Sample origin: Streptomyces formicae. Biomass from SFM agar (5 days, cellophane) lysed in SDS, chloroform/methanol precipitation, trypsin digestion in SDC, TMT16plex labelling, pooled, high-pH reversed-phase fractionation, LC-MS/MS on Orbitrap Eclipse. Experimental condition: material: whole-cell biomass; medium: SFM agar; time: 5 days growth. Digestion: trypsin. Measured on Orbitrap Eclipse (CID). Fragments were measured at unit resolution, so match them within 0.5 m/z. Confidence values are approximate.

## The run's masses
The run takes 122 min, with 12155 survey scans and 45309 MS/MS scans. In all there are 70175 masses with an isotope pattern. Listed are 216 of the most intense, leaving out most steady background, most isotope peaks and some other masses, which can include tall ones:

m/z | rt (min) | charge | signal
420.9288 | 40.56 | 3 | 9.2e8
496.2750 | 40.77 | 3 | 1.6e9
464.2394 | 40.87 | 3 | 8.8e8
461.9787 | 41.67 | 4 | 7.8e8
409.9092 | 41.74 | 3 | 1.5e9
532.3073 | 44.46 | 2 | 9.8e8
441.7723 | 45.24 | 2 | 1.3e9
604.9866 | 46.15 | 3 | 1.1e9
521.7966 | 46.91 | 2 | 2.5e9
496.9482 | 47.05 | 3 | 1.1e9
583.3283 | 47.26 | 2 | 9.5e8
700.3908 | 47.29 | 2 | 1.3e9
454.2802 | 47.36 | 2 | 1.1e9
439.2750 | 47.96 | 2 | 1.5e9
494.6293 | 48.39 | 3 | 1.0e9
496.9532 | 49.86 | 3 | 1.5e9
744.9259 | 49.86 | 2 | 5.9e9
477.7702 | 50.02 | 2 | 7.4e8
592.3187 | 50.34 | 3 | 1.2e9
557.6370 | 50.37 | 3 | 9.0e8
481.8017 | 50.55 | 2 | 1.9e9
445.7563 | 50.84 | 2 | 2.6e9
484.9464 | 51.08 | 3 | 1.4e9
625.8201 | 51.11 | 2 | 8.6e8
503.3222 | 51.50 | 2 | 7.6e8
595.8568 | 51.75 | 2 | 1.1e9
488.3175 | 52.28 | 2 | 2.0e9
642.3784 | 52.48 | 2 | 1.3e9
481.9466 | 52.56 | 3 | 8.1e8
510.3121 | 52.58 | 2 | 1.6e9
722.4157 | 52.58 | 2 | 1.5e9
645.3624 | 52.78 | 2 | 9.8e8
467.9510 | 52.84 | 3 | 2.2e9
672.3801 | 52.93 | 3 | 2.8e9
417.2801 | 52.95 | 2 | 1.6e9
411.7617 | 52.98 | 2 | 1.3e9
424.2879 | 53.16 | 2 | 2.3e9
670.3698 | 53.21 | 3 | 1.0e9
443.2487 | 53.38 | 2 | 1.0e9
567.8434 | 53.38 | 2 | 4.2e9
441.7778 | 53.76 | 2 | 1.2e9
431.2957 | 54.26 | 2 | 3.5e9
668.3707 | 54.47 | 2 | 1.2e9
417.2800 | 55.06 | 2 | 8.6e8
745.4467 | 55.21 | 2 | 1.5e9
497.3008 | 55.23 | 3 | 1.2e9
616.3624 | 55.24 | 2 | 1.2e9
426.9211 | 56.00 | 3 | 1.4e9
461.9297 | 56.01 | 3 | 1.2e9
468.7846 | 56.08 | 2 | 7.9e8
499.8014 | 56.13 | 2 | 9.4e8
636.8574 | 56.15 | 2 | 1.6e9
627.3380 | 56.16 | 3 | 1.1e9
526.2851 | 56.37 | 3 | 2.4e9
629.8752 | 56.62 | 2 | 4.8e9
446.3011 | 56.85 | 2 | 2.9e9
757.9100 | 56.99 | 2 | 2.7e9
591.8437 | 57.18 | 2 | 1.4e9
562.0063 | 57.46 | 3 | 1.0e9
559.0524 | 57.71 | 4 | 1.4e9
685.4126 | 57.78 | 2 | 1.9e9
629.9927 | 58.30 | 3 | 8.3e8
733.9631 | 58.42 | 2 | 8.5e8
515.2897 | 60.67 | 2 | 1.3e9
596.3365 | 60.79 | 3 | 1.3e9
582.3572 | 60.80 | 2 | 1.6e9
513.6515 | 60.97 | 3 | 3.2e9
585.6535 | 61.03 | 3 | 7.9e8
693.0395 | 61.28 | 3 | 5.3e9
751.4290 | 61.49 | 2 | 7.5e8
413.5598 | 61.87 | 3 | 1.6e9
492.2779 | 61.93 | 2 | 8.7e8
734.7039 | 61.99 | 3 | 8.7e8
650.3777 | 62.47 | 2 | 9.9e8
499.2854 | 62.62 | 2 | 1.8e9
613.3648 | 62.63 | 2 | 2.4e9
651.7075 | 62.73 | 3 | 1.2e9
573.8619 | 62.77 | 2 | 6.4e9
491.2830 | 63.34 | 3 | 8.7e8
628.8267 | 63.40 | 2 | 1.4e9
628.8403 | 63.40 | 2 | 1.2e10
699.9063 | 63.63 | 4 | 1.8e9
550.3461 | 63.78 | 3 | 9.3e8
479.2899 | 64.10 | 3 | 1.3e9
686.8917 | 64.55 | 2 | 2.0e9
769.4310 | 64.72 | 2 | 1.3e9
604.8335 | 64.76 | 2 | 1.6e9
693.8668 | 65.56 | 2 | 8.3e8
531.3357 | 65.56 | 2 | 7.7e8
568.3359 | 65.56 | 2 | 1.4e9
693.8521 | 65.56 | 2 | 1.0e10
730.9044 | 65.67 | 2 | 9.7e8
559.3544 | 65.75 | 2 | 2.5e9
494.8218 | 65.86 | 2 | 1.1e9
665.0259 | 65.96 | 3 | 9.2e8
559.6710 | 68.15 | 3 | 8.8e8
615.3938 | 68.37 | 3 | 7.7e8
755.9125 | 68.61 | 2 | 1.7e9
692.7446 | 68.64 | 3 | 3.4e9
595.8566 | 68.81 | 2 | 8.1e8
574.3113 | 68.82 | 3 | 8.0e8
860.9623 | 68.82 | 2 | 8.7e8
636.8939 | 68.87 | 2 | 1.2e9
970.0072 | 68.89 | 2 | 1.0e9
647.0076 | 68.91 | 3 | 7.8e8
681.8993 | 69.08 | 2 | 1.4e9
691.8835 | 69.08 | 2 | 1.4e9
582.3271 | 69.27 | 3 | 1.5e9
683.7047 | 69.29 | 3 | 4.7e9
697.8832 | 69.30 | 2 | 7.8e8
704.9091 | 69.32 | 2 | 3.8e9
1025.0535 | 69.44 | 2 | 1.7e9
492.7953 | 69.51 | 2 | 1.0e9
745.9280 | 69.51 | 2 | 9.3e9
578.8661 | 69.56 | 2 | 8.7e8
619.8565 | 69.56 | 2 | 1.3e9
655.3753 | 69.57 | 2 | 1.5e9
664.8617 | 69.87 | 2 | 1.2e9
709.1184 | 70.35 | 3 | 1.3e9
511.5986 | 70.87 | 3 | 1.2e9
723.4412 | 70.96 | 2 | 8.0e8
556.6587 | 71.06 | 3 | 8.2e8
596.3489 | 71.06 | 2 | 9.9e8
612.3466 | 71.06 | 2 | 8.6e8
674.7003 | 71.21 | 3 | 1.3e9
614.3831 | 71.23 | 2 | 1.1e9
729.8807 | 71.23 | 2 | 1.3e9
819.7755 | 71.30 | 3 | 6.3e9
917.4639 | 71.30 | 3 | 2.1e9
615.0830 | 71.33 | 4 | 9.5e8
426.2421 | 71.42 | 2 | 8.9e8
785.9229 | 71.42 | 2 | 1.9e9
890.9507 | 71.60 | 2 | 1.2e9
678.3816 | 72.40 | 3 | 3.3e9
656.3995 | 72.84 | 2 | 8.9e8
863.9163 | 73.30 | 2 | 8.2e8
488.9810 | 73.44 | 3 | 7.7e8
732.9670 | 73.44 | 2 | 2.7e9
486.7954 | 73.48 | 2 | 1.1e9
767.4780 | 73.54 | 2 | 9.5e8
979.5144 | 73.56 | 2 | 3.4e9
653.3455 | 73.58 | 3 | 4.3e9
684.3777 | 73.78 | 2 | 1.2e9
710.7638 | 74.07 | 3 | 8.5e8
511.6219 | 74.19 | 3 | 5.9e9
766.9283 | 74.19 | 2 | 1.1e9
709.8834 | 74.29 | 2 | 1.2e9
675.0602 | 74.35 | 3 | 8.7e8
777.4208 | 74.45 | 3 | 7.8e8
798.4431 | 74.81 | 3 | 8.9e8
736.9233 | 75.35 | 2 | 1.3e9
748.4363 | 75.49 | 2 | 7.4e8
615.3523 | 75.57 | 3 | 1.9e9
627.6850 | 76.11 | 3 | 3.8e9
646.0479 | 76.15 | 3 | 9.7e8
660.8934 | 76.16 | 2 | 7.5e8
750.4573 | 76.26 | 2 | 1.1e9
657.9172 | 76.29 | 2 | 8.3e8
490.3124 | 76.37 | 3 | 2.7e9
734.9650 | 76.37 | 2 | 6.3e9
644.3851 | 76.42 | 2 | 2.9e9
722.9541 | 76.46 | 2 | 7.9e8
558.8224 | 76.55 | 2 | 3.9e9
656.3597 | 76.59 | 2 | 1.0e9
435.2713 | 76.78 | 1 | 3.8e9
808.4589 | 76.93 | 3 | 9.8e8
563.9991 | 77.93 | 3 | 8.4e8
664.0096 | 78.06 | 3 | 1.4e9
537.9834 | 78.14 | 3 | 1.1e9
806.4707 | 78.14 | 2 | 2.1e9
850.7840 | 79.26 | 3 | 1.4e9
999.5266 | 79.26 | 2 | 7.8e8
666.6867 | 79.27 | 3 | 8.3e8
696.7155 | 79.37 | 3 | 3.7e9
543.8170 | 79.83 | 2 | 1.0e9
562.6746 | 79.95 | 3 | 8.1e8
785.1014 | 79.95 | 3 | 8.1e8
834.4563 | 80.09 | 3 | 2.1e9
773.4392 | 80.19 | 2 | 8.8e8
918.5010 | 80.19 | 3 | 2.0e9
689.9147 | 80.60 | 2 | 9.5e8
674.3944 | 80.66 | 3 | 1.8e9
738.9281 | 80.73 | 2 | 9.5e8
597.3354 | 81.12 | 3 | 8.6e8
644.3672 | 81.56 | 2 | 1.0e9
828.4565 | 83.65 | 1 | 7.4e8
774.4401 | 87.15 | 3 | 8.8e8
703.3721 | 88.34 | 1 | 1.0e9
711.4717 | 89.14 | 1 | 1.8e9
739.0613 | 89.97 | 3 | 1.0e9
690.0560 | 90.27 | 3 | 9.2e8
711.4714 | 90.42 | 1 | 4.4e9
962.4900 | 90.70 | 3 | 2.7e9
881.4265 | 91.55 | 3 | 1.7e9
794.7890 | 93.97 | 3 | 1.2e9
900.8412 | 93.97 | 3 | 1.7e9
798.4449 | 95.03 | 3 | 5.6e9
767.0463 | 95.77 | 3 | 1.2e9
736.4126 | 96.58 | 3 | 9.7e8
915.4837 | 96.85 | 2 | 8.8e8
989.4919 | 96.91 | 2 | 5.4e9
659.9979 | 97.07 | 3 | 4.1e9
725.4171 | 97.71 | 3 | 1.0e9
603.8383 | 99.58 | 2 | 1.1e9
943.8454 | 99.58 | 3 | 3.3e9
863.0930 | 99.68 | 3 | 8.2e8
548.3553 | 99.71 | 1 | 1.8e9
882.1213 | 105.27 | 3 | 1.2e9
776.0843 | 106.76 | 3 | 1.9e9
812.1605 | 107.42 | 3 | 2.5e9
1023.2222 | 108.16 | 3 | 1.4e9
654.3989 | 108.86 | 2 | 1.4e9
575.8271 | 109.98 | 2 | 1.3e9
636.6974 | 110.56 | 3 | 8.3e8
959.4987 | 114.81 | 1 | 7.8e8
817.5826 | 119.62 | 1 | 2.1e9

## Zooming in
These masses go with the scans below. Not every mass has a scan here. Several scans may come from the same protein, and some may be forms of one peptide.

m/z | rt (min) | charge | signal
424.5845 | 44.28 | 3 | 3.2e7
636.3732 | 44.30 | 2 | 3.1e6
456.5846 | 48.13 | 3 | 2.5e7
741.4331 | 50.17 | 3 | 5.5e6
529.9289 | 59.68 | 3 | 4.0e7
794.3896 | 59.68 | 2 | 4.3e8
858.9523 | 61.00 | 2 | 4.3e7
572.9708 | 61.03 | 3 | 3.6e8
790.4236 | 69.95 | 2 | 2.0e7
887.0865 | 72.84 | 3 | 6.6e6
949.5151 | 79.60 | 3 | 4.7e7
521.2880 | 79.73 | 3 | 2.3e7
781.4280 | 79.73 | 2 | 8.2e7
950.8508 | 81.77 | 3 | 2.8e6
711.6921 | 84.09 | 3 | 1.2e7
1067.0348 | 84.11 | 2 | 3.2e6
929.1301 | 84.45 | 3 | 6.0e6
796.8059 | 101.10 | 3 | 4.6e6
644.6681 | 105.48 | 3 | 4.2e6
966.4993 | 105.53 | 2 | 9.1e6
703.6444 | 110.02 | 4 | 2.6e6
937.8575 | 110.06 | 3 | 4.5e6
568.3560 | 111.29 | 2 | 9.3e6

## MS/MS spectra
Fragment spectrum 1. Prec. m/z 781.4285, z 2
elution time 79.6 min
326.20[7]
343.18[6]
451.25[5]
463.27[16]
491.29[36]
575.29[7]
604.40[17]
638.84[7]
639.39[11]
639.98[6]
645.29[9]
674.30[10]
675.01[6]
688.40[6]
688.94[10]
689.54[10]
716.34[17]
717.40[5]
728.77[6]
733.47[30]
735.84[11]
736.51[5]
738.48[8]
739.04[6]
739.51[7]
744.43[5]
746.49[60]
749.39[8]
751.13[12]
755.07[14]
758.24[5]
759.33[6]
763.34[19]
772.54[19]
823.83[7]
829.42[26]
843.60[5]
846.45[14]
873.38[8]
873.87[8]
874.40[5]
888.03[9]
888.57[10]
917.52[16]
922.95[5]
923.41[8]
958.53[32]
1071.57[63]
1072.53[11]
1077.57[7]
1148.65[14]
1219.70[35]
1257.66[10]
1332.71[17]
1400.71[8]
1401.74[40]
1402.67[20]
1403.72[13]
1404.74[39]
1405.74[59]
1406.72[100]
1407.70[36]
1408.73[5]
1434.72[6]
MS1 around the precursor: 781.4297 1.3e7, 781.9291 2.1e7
What each peak is:
  343.18 y_3
  645.29 y_6
  716.34 y_7
  829.42 y_8
  958.53 y_9
  1071.57 y_10
  491.29 b_1
  604.40 b_2
  733.47 b_3
  846.45 b_4
  917.52 b_5
  1077.57 b_6
  1148.65 b_7
  1219.70 b_8
  326.20 y_3-NH3
  463.27 a_1
  772.54 prec-H2O²⁺
  717.40 y_7 isotope
  1072.53 y_10 isotope
Candidate: [TMTpro]-WIEIAC[Carbamidomethyl]AAPAR
Certainty: firm

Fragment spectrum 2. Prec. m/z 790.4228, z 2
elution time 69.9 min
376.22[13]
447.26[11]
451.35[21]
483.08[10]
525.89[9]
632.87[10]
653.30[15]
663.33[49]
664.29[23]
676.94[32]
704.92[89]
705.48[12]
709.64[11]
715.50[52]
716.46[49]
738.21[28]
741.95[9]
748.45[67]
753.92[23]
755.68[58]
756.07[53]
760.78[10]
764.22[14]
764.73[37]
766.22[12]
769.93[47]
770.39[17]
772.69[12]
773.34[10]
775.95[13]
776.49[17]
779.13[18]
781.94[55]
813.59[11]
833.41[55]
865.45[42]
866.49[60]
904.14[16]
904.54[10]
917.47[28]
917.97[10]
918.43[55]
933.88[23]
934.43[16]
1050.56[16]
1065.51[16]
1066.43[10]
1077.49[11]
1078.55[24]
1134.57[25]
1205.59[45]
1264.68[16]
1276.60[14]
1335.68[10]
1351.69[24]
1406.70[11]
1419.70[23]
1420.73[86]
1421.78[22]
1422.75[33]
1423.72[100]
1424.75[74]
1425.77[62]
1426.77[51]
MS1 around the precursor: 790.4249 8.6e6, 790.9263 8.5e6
What each peak is:
  715.50 y_6
  917.47 y_8
  376.22 b_1
  447.26 b_2
  663.33 b_4
  865.45 b_6
  1077.49 b_8
  664.29 b_4 isotope
Candidate: [TMTpro]-AATDSDVLWAAR
Certainty: speculative

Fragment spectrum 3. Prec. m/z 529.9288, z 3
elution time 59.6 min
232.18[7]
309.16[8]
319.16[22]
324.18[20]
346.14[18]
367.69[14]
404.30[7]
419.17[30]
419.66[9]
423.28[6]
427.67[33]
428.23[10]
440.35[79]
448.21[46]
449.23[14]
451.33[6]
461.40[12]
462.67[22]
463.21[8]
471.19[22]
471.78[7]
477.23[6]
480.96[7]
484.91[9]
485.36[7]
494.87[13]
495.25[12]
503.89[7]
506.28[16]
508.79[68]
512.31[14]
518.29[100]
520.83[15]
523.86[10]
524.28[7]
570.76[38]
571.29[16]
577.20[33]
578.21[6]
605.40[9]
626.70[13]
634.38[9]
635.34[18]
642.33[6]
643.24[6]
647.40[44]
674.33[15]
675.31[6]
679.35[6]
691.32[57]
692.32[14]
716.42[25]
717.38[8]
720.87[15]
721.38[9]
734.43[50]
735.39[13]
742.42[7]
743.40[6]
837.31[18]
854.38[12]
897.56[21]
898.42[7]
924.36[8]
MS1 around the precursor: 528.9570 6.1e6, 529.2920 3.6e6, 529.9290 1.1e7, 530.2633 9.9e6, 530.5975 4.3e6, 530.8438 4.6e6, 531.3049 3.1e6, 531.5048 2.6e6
What each peak is:
  232.18 y_2
  319.16 y_3
  448.21 y_4
  577.20 y_5
  691.32 y_6
  346.14 y_6²⁺
  854.38 y_7
  427.67 y_7²⁺
  471.19 y_8²⁺
  404.30 b_1
  461.40 b_2
  647.40 b_3
  734.43 b_4
  897.56 b_5
  506.28 b_6²⁺
  570.76 b_7²⁺
  635.34 b_8²⁺
  674.33 y_6-NH3
  837.31 y_7-NH3
  924.36 y_8-NH3
  716.42 b_4-H2O
  440.35 b_5-H2O²⁺
  578.21 y_5 isotope
  675.31 y_6-NH3 isotope
  692.32 y_6 isotope
  717.38 b_4-H2O isotope
  735.39 b_4 isotope
  898.42 b_5 isotope
Candidate: [TMTpro]-VGWSYNEESGR
Certainty: firm

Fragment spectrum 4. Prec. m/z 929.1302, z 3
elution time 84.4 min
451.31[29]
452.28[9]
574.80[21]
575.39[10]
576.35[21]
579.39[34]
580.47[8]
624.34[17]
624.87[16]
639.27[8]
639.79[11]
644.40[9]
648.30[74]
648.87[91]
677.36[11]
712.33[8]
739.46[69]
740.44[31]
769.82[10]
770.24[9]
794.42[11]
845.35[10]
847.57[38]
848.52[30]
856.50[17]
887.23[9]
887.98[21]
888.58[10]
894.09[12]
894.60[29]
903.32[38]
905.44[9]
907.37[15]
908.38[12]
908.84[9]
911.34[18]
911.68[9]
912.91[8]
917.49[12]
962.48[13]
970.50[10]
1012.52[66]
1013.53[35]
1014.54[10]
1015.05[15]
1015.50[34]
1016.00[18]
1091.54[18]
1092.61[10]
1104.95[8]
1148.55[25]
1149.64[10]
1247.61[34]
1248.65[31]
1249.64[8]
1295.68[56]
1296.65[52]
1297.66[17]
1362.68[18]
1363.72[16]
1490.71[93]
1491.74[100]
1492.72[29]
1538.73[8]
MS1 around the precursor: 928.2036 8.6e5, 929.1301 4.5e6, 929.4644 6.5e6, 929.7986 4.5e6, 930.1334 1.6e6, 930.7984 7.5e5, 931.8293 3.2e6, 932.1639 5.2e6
What each peak is:
  451.31 y_1
  579.39 y_2
  739.46 y_3
  1012.52 y_5
  1295.68 y_7
  648.30 y_7²⁺
  712.33 y_8²⁺
  1538.73 y_9
  769.82 y_9²⁺
  576.35 b_3
  677.36 b_4
  847.57 b_6
  962.48 b_7
  1091.54 b_8
  1148.55 b_9
  574.80 b_9²⁺
  1247.61 b_10
  624.34 b_10²⁺
  1362.68 b_11
  1490.71 b_12
  794.42 b_13²⁺
  639.27 y_7-H2O²⁺
  1015.05 b_16-H2O²⁺
  452.28 y_1 isotope
  580.47 y_2 isotope
  740.44 y_3 isotope
  1013.53 y_5 isotope
  1092.61 b_8 isotope
  1149.64 b_9 isotope
  1248.65 b_10 isotope
  1296.65 y_7 isotope
  1363.72 b_11 isotope
  1491.74 b_12 isotope
Candidate: [TMTpro]-DGVTGLDEGVDQPWSWC[Carbamidomethyl]QK[TMTpro]
Certainty: firm

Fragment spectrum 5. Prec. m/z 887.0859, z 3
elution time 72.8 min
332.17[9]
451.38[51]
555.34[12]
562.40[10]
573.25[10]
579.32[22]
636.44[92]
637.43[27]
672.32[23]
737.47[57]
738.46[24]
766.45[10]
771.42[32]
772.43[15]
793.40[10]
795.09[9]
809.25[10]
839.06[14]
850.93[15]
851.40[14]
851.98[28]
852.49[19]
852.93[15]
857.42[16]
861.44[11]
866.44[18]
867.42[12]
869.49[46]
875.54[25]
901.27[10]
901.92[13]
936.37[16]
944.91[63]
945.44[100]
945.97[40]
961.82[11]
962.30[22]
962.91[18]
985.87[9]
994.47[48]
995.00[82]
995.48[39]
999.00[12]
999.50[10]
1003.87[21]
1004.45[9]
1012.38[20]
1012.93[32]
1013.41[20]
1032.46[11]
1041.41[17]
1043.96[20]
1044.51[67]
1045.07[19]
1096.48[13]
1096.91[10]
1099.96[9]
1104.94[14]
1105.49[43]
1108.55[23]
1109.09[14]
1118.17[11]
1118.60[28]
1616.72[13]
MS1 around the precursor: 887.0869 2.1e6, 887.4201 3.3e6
What each peak is:
  451.38 y_1
  579.32 y_2
  636.44 y_3
  737.47 y_4
  1044.51 y_6
  793.40 y_10²⁺
  850.93 y_11²⁺
  901.92 y_12²⁺
  944.91 y_13²⁺
  994.47 y_14²⁺
  1043.96 y_15²⁺
  332.17 b_3
  573.25 b_5
  672.32 b_6
  771.42 b_7
  962.30 b_16²⁺
  1012.38 b_17²⁺
  1041.41 b_18²⁺
  1104.94 b_19²⁺
  562.40 y_2-NH3
  866.44 y_5-H2O
  555.34 b_5-H2O
  637.43 y_3 isotope
  738.46 y_4 isotope
  772.43 b_7 isotope
  867.42 y_5-H2O isotope
Candidate: TDDLQVVSTDHC[Carbamidomethyl]PFC[Carbamidomethyl]FTGQK[TMTpro]
Certainty: firm

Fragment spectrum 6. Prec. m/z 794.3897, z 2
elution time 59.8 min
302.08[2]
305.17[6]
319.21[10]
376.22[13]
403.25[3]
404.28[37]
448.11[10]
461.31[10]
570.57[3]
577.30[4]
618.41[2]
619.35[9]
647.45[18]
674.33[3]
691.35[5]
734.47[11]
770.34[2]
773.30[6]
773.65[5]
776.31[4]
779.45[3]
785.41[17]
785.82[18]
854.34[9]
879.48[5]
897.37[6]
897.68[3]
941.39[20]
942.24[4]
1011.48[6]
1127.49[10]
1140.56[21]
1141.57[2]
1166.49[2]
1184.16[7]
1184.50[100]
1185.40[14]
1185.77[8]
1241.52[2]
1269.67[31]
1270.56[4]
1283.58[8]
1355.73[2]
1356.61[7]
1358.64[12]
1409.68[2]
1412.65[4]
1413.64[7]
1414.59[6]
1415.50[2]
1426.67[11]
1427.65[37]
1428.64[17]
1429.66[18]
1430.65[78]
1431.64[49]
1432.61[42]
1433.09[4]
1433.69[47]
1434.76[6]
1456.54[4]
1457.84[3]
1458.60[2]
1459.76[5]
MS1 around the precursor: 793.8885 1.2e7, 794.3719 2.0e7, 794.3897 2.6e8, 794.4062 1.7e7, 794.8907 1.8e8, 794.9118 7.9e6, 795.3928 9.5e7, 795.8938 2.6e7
Same neutral mass as scan 3, in a different charge state and at about the same time. The peaks in common include that scan's b_3, b_4, b_5, y_3, y_4, y_5, y_6 and y_7.
What each peak is:
  319.21 y_3
  448.11 y_4
  577.30 y_5
  691.35 y_6
  854.34 y_7
  941.39 y_8
  1127.49 y_9
  1184.50 y_10
  404.28 b_1
  461.31 b_2
  647.45 b_3
  734.47 b_4
  897.37 b_5
  1011.48 b_6
  1140.56 b_7
  1269.67 b_8
  1356.61 b_9
  1413.64 b_10
  302.08 y_3-NH3
  674.33 y_6-NH3
  1166.49 y_10-H2O
  879.48 b_5-H2O
  376.22 a_1
  619.35 a_3
  785.41 prec-H2O²⁺
  942.24 y_8 isotope
  1141.57 b_7 isotope
  1185.40 y_10 isotope
  1270.56 b_8 isotope
  1414.59 b_10 isotope
Candidate: [TMTpro]-VGWSYNEESGR
Certainty: firm

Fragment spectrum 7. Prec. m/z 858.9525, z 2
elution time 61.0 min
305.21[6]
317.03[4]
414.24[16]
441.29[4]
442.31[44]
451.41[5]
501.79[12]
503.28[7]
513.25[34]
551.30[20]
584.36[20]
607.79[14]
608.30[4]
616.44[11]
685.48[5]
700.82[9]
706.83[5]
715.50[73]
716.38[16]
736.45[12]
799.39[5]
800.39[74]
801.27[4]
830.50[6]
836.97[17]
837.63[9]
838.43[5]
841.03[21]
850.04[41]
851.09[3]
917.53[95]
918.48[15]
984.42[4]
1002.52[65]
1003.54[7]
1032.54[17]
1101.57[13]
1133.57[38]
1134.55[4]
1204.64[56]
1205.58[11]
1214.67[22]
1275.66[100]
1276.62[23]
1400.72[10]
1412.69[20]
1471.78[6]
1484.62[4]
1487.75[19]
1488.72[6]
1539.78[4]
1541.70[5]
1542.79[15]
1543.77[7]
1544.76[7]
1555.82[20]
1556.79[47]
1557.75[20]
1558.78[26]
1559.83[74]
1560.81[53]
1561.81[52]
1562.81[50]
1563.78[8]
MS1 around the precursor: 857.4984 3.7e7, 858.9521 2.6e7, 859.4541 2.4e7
What each peak is:
  503.28 y_4
  616.44 y_5
  715.50 y_6
  830.50 y_7
  917.53 y_8
  1032.54 y_9
  1133.57 y_10
  1204.64 y_11
  1275.66 y_12
  442.31 b_1
  513.25 b_2
  584.36 b_3
  685.48 b_4
  800.39 b_5
  1002.52 b_7
  501.79 b_7²⁺
  1101.57 b_8
  551.30 b_8²⁺
  1214.67 b_9
  607.79 b_9²⁺
  1400.72 b_10
  700.82 b_10²⁺
  1471.78 b_11
  736.45 b_11²⁺
  1542.79 b_12
  984.42 b_7-H2O
  414.24 a_1
  850.04 prec-H2O²⁺
  716.38 y_6 isotope
  801.27 b_5 isotope
  918.48 y_8 isotope
  1003.54 b_7 isotope
  1134.55 y_10 isotope
  1205.58 y_11 isotope
  1276.62 y_12 isotope
  1543.77 b_12 isotope
Candidate: [TMTpro]-HAATDSDVLWAAR
Certainty: firm

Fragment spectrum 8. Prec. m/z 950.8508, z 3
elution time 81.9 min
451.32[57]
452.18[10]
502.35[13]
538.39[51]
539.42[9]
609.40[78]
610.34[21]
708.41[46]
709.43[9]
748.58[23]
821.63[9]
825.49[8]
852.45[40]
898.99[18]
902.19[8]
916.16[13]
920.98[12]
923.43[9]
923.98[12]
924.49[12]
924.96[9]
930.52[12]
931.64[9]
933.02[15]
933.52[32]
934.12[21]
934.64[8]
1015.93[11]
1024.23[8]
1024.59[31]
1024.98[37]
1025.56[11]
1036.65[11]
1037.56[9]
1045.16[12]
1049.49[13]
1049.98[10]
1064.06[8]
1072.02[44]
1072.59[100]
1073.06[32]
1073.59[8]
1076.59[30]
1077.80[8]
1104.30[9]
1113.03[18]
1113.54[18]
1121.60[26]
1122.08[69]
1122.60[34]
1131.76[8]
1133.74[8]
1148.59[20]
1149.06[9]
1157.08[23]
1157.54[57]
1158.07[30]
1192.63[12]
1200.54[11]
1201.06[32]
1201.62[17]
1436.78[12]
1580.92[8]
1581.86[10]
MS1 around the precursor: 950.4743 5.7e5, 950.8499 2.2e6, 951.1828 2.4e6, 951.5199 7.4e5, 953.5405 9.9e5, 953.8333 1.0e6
What each peak is:
  451.32 y_1
  538.39 y_2
  609.40 y_3
  708.41 y_4
  821.63 y_5
  1036.65 y_7
  748.58 b_4
  1076.59 b_7
  1133.74 b_8
  1436.78 b_11
  1580.92 b_13
  1072.02 b_18²⁺
  1122.08 b_19²⁺
  1157.54 b_20²⁺
  1201.06 b_21²⁺
  930.52 b_6-H2O
  825.49 b_14-H2O²⁺
  898.99 b_15-H2O²⁺
  452.18 y_1 isotope
  539.42 y_2 isotope
  610.34 y_3 isotope
  709.43 y_4 isotope
Candidate: [TMTpro]-TQTLSLQGSTDGSSFSQLVASK[TMTpro]
Certainty: firm

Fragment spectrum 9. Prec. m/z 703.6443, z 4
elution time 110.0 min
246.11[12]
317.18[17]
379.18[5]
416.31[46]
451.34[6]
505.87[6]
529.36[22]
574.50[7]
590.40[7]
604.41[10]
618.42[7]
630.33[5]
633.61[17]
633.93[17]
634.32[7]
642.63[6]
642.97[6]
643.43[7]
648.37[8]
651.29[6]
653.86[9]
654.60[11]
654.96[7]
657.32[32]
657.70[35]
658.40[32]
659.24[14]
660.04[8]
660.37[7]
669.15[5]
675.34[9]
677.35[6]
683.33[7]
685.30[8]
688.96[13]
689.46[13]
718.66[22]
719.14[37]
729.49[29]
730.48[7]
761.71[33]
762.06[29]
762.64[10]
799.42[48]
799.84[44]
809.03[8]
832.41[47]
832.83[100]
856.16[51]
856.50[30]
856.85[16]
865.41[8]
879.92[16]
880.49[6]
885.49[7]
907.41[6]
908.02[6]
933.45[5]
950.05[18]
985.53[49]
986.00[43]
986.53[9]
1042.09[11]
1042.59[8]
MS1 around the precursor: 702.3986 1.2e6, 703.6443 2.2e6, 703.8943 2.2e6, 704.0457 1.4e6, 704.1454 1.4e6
What each peak is:
  246.11 y_2
  317.18 y_3
  416.31 y_4
  529.36 y_5
  658.40 y_6
  729.49 y_7
  1042.59 y_10
  832.83 y_16²⁺
  604.41 b_3
  675.34 b_4
  950.05 b_15²⁺
  985.53 b_16²⁺
  1042.09 b_17²⁺
  659.24 y_6 isotope
  730.48 y_7 isotope
Candidate: [TMTpro]-VAEAPLYVVHVSAEEALAELVAAR
Certainty: firm

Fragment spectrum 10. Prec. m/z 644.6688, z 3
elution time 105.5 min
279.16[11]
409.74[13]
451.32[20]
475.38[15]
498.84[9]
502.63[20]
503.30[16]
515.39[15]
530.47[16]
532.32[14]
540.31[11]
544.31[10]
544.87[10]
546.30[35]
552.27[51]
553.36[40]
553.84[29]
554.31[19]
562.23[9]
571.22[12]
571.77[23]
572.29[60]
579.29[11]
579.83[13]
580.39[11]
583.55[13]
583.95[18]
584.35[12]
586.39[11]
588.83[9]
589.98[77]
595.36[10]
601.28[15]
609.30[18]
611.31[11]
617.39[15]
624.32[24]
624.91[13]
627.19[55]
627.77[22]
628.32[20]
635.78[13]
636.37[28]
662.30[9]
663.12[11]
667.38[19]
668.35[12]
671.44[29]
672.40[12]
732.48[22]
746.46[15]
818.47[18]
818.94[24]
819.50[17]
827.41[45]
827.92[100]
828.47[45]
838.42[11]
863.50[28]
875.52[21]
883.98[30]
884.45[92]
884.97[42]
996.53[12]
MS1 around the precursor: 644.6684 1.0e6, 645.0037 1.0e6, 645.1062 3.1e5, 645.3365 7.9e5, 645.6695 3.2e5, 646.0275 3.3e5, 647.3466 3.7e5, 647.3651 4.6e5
What each peak is:
  279.16 y_2
  667.38 y_5
  827.41 y_6
  475.38 b_2
  572.29 b_3
  671.44 b_4
  818.47 b_5
  875.52 b_6
  884.45 b_13²⁺
  552.27 y_4-H2O
  544.31 b_8-H2O²⁺ or a_3
  672.40 b_4 isotope
Candidate: [TMTpro]-GLPVFGETC[Carbamidomethyl]PQYLF
Certainty: good

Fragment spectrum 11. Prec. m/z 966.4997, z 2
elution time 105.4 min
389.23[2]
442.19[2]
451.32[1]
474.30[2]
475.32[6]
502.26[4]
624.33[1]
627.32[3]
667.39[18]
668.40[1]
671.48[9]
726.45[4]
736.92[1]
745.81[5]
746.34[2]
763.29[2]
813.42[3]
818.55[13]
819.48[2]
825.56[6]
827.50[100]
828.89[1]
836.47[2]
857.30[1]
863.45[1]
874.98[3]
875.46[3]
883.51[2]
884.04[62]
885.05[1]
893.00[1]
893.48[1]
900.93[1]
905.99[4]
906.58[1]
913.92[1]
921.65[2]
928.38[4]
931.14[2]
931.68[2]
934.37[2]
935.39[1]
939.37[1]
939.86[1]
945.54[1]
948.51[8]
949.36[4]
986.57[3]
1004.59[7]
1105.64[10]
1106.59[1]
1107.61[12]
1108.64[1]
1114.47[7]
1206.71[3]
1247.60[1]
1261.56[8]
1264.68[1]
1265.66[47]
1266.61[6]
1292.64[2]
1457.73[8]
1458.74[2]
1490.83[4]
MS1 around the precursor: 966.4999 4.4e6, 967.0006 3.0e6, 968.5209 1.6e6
Same neutral mass as scan 10, in a different charge state and at about the same time. Shared peaks include that scan's b_2, b_4, b_5, b_6, y_5 and y_6.
What each peak is:
  667.39 y_5
  827.50 y_6
  928.38 y_7
  1114.47 y_9
  1261.56 y_10
  1457.73 y_12
  475.32 b_2
  671.48 b_4
  818.55 b_5
  875.46 b_6
  1004.59 b_7
  1105.64 b_8
  1265.66 b_9
  1490.83 b_11
  986.57 b_7-H2O
  668.40 y_5 isotope
  819.48 b_5 isotope
  1106.59 b_8 isotope
  1266.61 b_9 isotope
  1458.74 y_12 isotope
Candidate: [TMTpro]-GLPVFGETC[Carbamidomethyl]PQYLF
Certainty: firm

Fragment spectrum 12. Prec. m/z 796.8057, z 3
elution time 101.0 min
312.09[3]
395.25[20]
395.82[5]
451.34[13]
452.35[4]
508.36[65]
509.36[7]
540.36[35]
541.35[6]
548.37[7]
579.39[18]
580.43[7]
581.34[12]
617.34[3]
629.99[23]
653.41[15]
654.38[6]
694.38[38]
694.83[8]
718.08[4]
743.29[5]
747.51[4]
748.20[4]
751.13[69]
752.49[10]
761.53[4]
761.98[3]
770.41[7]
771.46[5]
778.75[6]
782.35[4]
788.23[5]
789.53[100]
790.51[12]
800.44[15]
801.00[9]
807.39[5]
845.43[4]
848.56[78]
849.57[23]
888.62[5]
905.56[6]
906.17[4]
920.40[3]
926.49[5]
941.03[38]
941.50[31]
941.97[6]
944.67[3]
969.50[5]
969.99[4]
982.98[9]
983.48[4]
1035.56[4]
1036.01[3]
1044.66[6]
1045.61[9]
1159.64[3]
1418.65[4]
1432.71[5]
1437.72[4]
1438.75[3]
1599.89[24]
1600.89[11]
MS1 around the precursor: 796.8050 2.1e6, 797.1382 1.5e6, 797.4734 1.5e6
What each peak is:
  451.34 y_1
  508.36 y_2
  579.39 y_3
  789.53 y_5
  395.25 y_5²⁺
  888.62 y_6
  581.34 b_2
  848.56 b_5
  1044.66 b_7
  1159.64 b_8
  629.99 b_9²⁺
  694.38 b_10²⁺
  751.13 b_11²⁺
  1599.89 b_12
  800.44 b_12²⁺
  905.56 b_14²⁺
  941.03 b_15²⁺
  761.98 y_12-H2O²⁺
  509.36 y_2 isotope
  790.51 y_5 isotope
  849.57 b_5 isotope
  1600.89 b_12 isotope
Candidate: [TMTpro]-FEPGIPVDVELVPLAGK[TMTpro]
Certainty: firm

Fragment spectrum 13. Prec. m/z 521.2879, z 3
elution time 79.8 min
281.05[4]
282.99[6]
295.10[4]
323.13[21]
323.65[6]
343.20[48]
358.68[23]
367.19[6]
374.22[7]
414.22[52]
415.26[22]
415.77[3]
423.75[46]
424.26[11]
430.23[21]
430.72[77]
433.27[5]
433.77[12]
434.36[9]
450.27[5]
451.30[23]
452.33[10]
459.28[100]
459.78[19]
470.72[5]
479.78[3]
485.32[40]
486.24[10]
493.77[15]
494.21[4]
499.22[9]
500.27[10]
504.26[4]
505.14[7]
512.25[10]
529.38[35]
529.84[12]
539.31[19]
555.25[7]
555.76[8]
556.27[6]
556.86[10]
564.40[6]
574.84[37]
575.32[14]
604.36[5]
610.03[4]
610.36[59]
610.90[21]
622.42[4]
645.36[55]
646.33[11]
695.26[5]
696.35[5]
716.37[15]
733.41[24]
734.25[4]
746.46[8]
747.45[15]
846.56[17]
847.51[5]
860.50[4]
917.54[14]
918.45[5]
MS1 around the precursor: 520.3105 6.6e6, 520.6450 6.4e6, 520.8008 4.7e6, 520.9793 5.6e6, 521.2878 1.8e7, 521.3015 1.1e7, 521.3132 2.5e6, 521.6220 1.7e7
The same neutral mass as scan 1, in a different charge state and at about the same time. Recurring here: that scan's b_2, b_3, b_4, b_5, y_3, y_6 and y_7.
What each peak is:
  343.20 y_3
  414.22 y_4
  485.32 y_5
  645.36 y_6
  323.13 y_6²⁺
  716.37 y_7
  358.68 y_7²⁺
  479.78 y_9²⁺
  604.36 b_2
  733.41 b_3
  846.56 b_4
  423.75 b_4²⁺
  917.54 b_5
  459.28 b_5²⁺
  539.31 b_6²⁺
  574.84 b_7²⁺
  610.36 b_8²⁺
  450.27 b_5-H2O²⁺
  486.24 y_5 isotope
  646.33 y_6 isotope
  734.25 b_3 isotope
  847.51 b_4 isotope
  918.45 b_5 isotope
Candidate: [TMTpro]-WIEIAC[Carbamidomethyl]AAPAR
Certainty: firm

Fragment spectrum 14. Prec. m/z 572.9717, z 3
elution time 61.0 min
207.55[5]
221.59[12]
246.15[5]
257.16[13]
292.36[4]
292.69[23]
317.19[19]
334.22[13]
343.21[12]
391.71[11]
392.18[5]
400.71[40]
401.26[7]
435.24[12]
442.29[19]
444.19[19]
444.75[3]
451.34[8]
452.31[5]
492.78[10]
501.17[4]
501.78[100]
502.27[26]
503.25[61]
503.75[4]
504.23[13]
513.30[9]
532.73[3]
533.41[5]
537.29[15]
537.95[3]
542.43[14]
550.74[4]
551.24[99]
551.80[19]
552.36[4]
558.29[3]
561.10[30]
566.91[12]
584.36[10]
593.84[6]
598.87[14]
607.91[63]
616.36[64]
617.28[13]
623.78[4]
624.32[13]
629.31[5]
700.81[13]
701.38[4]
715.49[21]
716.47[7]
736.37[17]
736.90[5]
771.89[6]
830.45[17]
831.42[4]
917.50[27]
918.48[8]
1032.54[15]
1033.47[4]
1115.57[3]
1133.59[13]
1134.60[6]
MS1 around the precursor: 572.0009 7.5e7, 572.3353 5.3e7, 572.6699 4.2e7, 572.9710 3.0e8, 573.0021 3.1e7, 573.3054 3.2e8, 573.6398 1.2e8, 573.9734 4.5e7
Same neutral mass as scan 7, in a different charge state and at about the same time. The peaks in common include that scan's b_11²⁺, y_4, y_5, y_6, y_7, y_8, y_9 and y_10.
What each peak is:
  246.15 y_2
  317.19 y_3
  503.25 y_4
  616.36 y_5
  715.49 y_6
  830.45 y_7
  917.50 y_8
  1032.54 y_9
  1133.59 y_10
  442.29 b_1
  221.59 b_1²⁺
  513.30 b_2
  257.16 b_2²⁺
  584.36 b_3
  292.69 b_3²⁺
  343.21 b_4²⁺
  400.71 b_5²⁺
  444.19 b_6²⁺
  501.78 b_7²⁺
  551.24 b_8²⁺
  607.91 b_9²⁺
  700.81 b_10²⁺
  736.37 b_11²⁺
  771.89 b_12²⁺
  1115.57 y_10-H2O
  558.29 y_10-H2O²⁺
  593.84 y_11-H2O²⁺
  629.31 y_12-H2O²⁺
  435.24 b_6-H2O²⁺
  492.78 b_7-H2O²⁺
  542.43 b_8-H2O²⁺
  598.87 b_9-H2O²⁺
  617.28 y_5 isotope
  716.47 y_6 isotope
  831.42 y_7 isotope
  918.48 y_8 isotope
  1033.47 y_9 isotope
  1134.60 y_10 isotope
Candidate: [TMTpro]-HAATDSDVLWAAR
Certainty: firm

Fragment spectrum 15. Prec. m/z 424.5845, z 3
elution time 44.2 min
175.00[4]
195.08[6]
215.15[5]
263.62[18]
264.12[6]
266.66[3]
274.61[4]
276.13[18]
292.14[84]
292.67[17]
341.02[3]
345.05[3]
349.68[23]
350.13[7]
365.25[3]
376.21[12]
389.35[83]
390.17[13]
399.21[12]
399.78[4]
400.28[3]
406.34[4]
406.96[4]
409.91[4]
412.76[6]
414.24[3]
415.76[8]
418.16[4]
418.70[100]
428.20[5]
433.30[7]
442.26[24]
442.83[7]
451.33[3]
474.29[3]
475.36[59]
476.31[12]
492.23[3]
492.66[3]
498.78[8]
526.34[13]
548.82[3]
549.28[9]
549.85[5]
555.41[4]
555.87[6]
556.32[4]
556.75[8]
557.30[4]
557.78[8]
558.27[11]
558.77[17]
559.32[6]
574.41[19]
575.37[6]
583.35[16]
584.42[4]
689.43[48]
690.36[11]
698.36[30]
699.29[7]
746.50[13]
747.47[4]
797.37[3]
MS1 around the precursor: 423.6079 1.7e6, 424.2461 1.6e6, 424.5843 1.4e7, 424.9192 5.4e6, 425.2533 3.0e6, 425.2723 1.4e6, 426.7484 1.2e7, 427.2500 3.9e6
What each peak is:
  276.13 y_2
  389.35 y_3
  526.34 y_4
  263.62 y_4²⁺
  583.35 y_5
  292.14 y_5²⁺
  698.36 y_6
  349.68 y_6²⁺
  797.37 y_7
  399.21 y_7²⁺
  376.21 b_1
  475.36 b_2
  574.41 b_3
  689.43 b_4
  746.50 b_5
  442.26 b_6²⁺
  498.78 b_7²⁺
  549.28 b_8²⁺
  418.70 prec-H2O³⁺
  390.17 y_3 isotope
  476.31 b_2 isotope
  575.37 b_3 isotope
  584.42 y_5 isotope
  690.36 b_4 isotope
  699.29 y_6 isotope
  747.47 b_5 isotope
Candidate: [TMTpro]-AVVDGHITR
Certainty: firm

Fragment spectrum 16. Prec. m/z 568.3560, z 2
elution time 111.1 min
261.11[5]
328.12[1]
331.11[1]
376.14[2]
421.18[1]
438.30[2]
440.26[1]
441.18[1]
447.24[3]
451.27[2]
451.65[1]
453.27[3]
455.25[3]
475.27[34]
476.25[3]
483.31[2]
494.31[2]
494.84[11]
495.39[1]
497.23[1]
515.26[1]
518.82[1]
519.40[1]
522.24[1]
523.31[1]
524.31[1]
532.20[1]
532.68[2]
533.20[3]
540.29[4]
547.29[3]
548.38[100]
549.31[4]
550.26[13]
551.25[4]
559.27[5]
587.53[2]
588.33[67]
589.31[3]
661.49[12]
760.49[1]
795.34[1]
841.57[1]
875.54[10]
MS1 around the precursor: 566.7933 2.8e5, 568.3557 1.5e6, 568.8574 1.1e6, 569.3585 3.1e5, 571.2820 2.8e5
What each peak is:
  451.27 y_4
  548.38 y_5
  661.49 y_6
  376.14 b_1
  475.27 b_2
  588.33 b_3
  447.24 a_2
  559.27 prec-H2O²⁺
  476.25 b_2 isotope
  549.31 y_5 isotope
  589.31 b_3 isotope
Candidate: [TMTpro]-AVLPVGLY
Certainty: firm

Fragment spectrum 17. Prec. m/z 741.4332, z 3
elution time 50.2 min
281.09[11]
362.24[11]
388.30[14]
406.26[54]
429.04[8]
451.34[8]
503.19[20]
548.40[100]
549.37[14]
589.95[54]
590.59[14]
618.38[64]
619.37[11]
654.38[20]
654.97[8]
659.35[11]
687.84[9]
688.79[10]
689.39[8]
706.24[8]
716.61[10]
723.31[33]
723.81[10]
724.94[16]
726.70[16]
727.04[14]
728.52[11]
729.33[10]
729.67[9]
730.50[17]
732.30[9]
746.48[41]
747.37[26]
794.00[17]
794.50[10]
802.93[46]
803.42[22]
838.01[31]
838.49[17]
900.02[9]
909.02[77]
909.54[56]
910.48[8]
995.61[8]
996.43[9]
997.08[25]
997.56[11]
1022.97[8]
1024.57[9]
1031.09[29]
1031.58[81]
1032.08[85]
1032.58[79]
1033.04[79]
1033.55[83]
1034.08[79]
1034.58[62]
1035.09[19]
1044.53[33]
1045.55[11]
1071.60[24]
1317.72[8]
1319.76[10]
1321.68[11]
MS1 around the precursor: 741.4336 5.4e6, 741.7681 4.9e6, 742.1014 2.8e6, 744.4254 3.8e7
What each peak is:
  451.34 y_1
  548.40 y_2
  746.48 y_4
  589.95 y_5²⁺
  654.38 y_6²⁺
  802.93 y_9²⁺
  909.02 y_11²⁺
  406.26 b_1
  503.19 b_2
  618.38 b_3
  1044.53 b_7
  838.01 b_10²⁺
  728.52 y_4-H2O
  794.00 y_9-H2O²⁺
  900.02 y_11-H2O²⁺
  549.37 y_2 isotope
  619.37 b_3 isotope
  1045.55 b_7 isotope
Candidate: [TMTpro]-TPDEPAEK[TMTpro]PTPK[TMTpro]
Certainty: firm

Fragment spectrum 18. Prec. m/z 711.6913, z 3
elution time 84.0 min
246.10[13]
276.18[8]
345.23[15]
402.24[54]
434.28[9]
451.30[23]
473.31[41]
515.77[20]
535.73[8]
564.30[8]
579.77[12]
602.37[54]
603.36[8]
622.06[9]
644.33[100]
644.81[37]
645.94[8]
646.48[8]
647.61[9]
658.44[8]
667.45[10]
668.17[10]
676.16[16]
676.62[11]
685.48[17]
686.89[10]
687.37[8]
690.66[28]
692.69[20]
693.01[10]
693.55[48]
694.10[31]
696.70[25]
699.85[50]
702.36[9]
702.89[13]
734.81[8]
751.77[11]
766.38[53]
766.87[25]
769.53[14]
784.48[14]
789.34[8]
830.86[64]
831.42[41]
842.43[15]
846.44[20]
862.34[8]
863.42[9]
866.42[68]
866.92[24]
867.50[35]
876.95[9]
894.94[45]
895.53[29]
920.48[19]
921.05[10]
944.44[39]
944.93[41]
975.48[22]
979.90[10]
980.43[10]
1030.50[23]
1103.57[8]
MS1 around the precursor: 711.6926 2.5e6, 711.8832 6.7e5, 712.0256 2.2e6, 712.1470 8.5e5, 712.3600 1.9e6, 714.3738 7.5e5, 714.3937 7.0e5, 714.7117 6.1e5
What each peak is:
  246.10 y_2
  345.23 y_3
  402.24 y_4
  473.31 y_5
  602.37 y_6
  846.44 y_8
  975.48 y_9
  1103.57 y_10
  667.45 b_3
  1030.50 b_6
  644.33 b_8²⁺
  766.38 b_10²⁺
  830.86 b_11²⁺
  866.42 b_12²⁺
  894.94 b_13²⁺
  944.93 b_14²⁺
  979.90 b_15²⁺
  603.36 y_6 isotope
Candidate: [TMTpro]-QAYEAYQEMLEAGVAR
Certainty: firm

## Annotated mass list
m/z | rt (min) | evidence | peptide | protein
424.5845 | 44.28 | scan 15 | [TMTpro]-AVVDGHITR | D-hydantoinase (A0A291QJ36)
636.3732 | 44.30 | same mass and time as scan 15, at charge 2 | [TMTpro]-AVVDGHITR | D-hydantoinase (A0A291QJ36)
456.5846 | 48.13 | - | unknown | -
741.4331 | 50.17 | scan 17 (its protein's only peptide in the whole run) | [TMTpro]-TPDEPAEK[TMTpro]PTPK[TMTpro] | Allergen V5/Tpx-1 related (A0A291QH60) (rests on one peptide)
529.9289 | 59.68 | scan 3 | [TMTpro]-VGWSYNEESGR | thyX
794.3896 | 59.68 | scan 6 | [TMTpro]-VGWSYNEESGR | thyX
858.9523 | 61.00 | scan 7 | [TMTpro]-HAATDSDVLWAAR | thyX
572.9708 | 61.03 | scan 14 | [TMTpro]-HAATDSDVLWAAR | thyX
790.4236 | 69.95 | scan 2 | [TMTpro]-AATDSDVLWAAR (only a guess) | thyX, if the peptide is right
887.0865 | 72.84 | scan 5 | TDDLQVVSTDHC[Carbamidomethyl]PFC[Carbamidomethyl]FTGQK[TMTpro] | D-hydantoinase (A0A291QJ36)
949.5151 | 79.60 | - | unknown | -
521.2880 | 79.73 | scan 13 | [TMTpro]-WIEIAC[Carbamidomethyl]AAPAR | D-hydantoinase (A0A291QJ36)
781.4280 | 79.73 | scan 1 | [TMTpro]-WIEIAC[Carbamidomethyl]AAPAR | D-hydantoinase (A0A291QJ36)
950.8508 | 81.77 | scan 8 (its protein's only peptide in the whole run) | [TMTpro]-TQTLSLQGSTDGSSFSQLVASK[TMTpro] | Mycodextranase (A0A291QM58) (rests on one peptide)
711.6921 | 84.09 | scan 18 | [TMTpro]-QAYEAYQEMLEAGVAR | thyX
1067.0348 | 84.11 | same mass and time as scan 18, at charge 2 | [TMTpro]-QAYEAYQEMLEAGVAR | thyX
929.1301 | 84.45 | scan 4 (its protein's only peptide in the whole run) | [TMTpro]-DGVTGLDEGVDQPWSWC[Carbamidomethyl]QK[TMTpro] | Cytochrome (A0A291QKV5) (rests on one peptide)
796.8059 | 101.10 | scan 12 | [TMTpro]-FEPGIPVDVELVPLAGK[TMTpro] | ureB
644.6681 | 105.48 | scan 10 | [TMTpro]-GLPVFGETC[Carbamidomethyl]PQYLF | D-hydantoinase (A0A291QJ36)
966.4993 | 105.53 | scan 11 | [TMTpro]-GLPVFGETC[Carbamidomethyl]PQYLF | D-hydantoinase (A0A291QJ36)
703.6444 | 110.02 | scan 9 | [TMTpro]-VAEAPLYVVHVSAEEALAELVAAR | D-hydantoinase (A0A291QJ36)
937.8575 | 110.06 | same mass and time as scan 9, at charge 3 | [TMTpro]-VAEAPLYVVHVSAEEALAELVAAR | D-hydantoinase (A0A291QJ36)
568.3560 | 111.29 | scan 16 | [TMTpro]-AVLPVGLY | thyX

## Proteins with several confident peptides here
- Scans 1, 5, 9, 10, 11, 13 and 15: 5 peptides of D-hydantoinase (KY5_6703, A0A291QJ36). These scans cover residues 233-256, 259-272, 309-328, 355-363 and 366-376 of its 464 residues.
- Scans 3, 6, 7, 14, 16 and 18: 4 peptides of Flavin-dependent thymidylate synthase (thyX, A0A291QGQ0). These scans cover residues 24-36, 95-105, 154-169 and 174-181 of its 246 residues. Scan 2 may belong here too.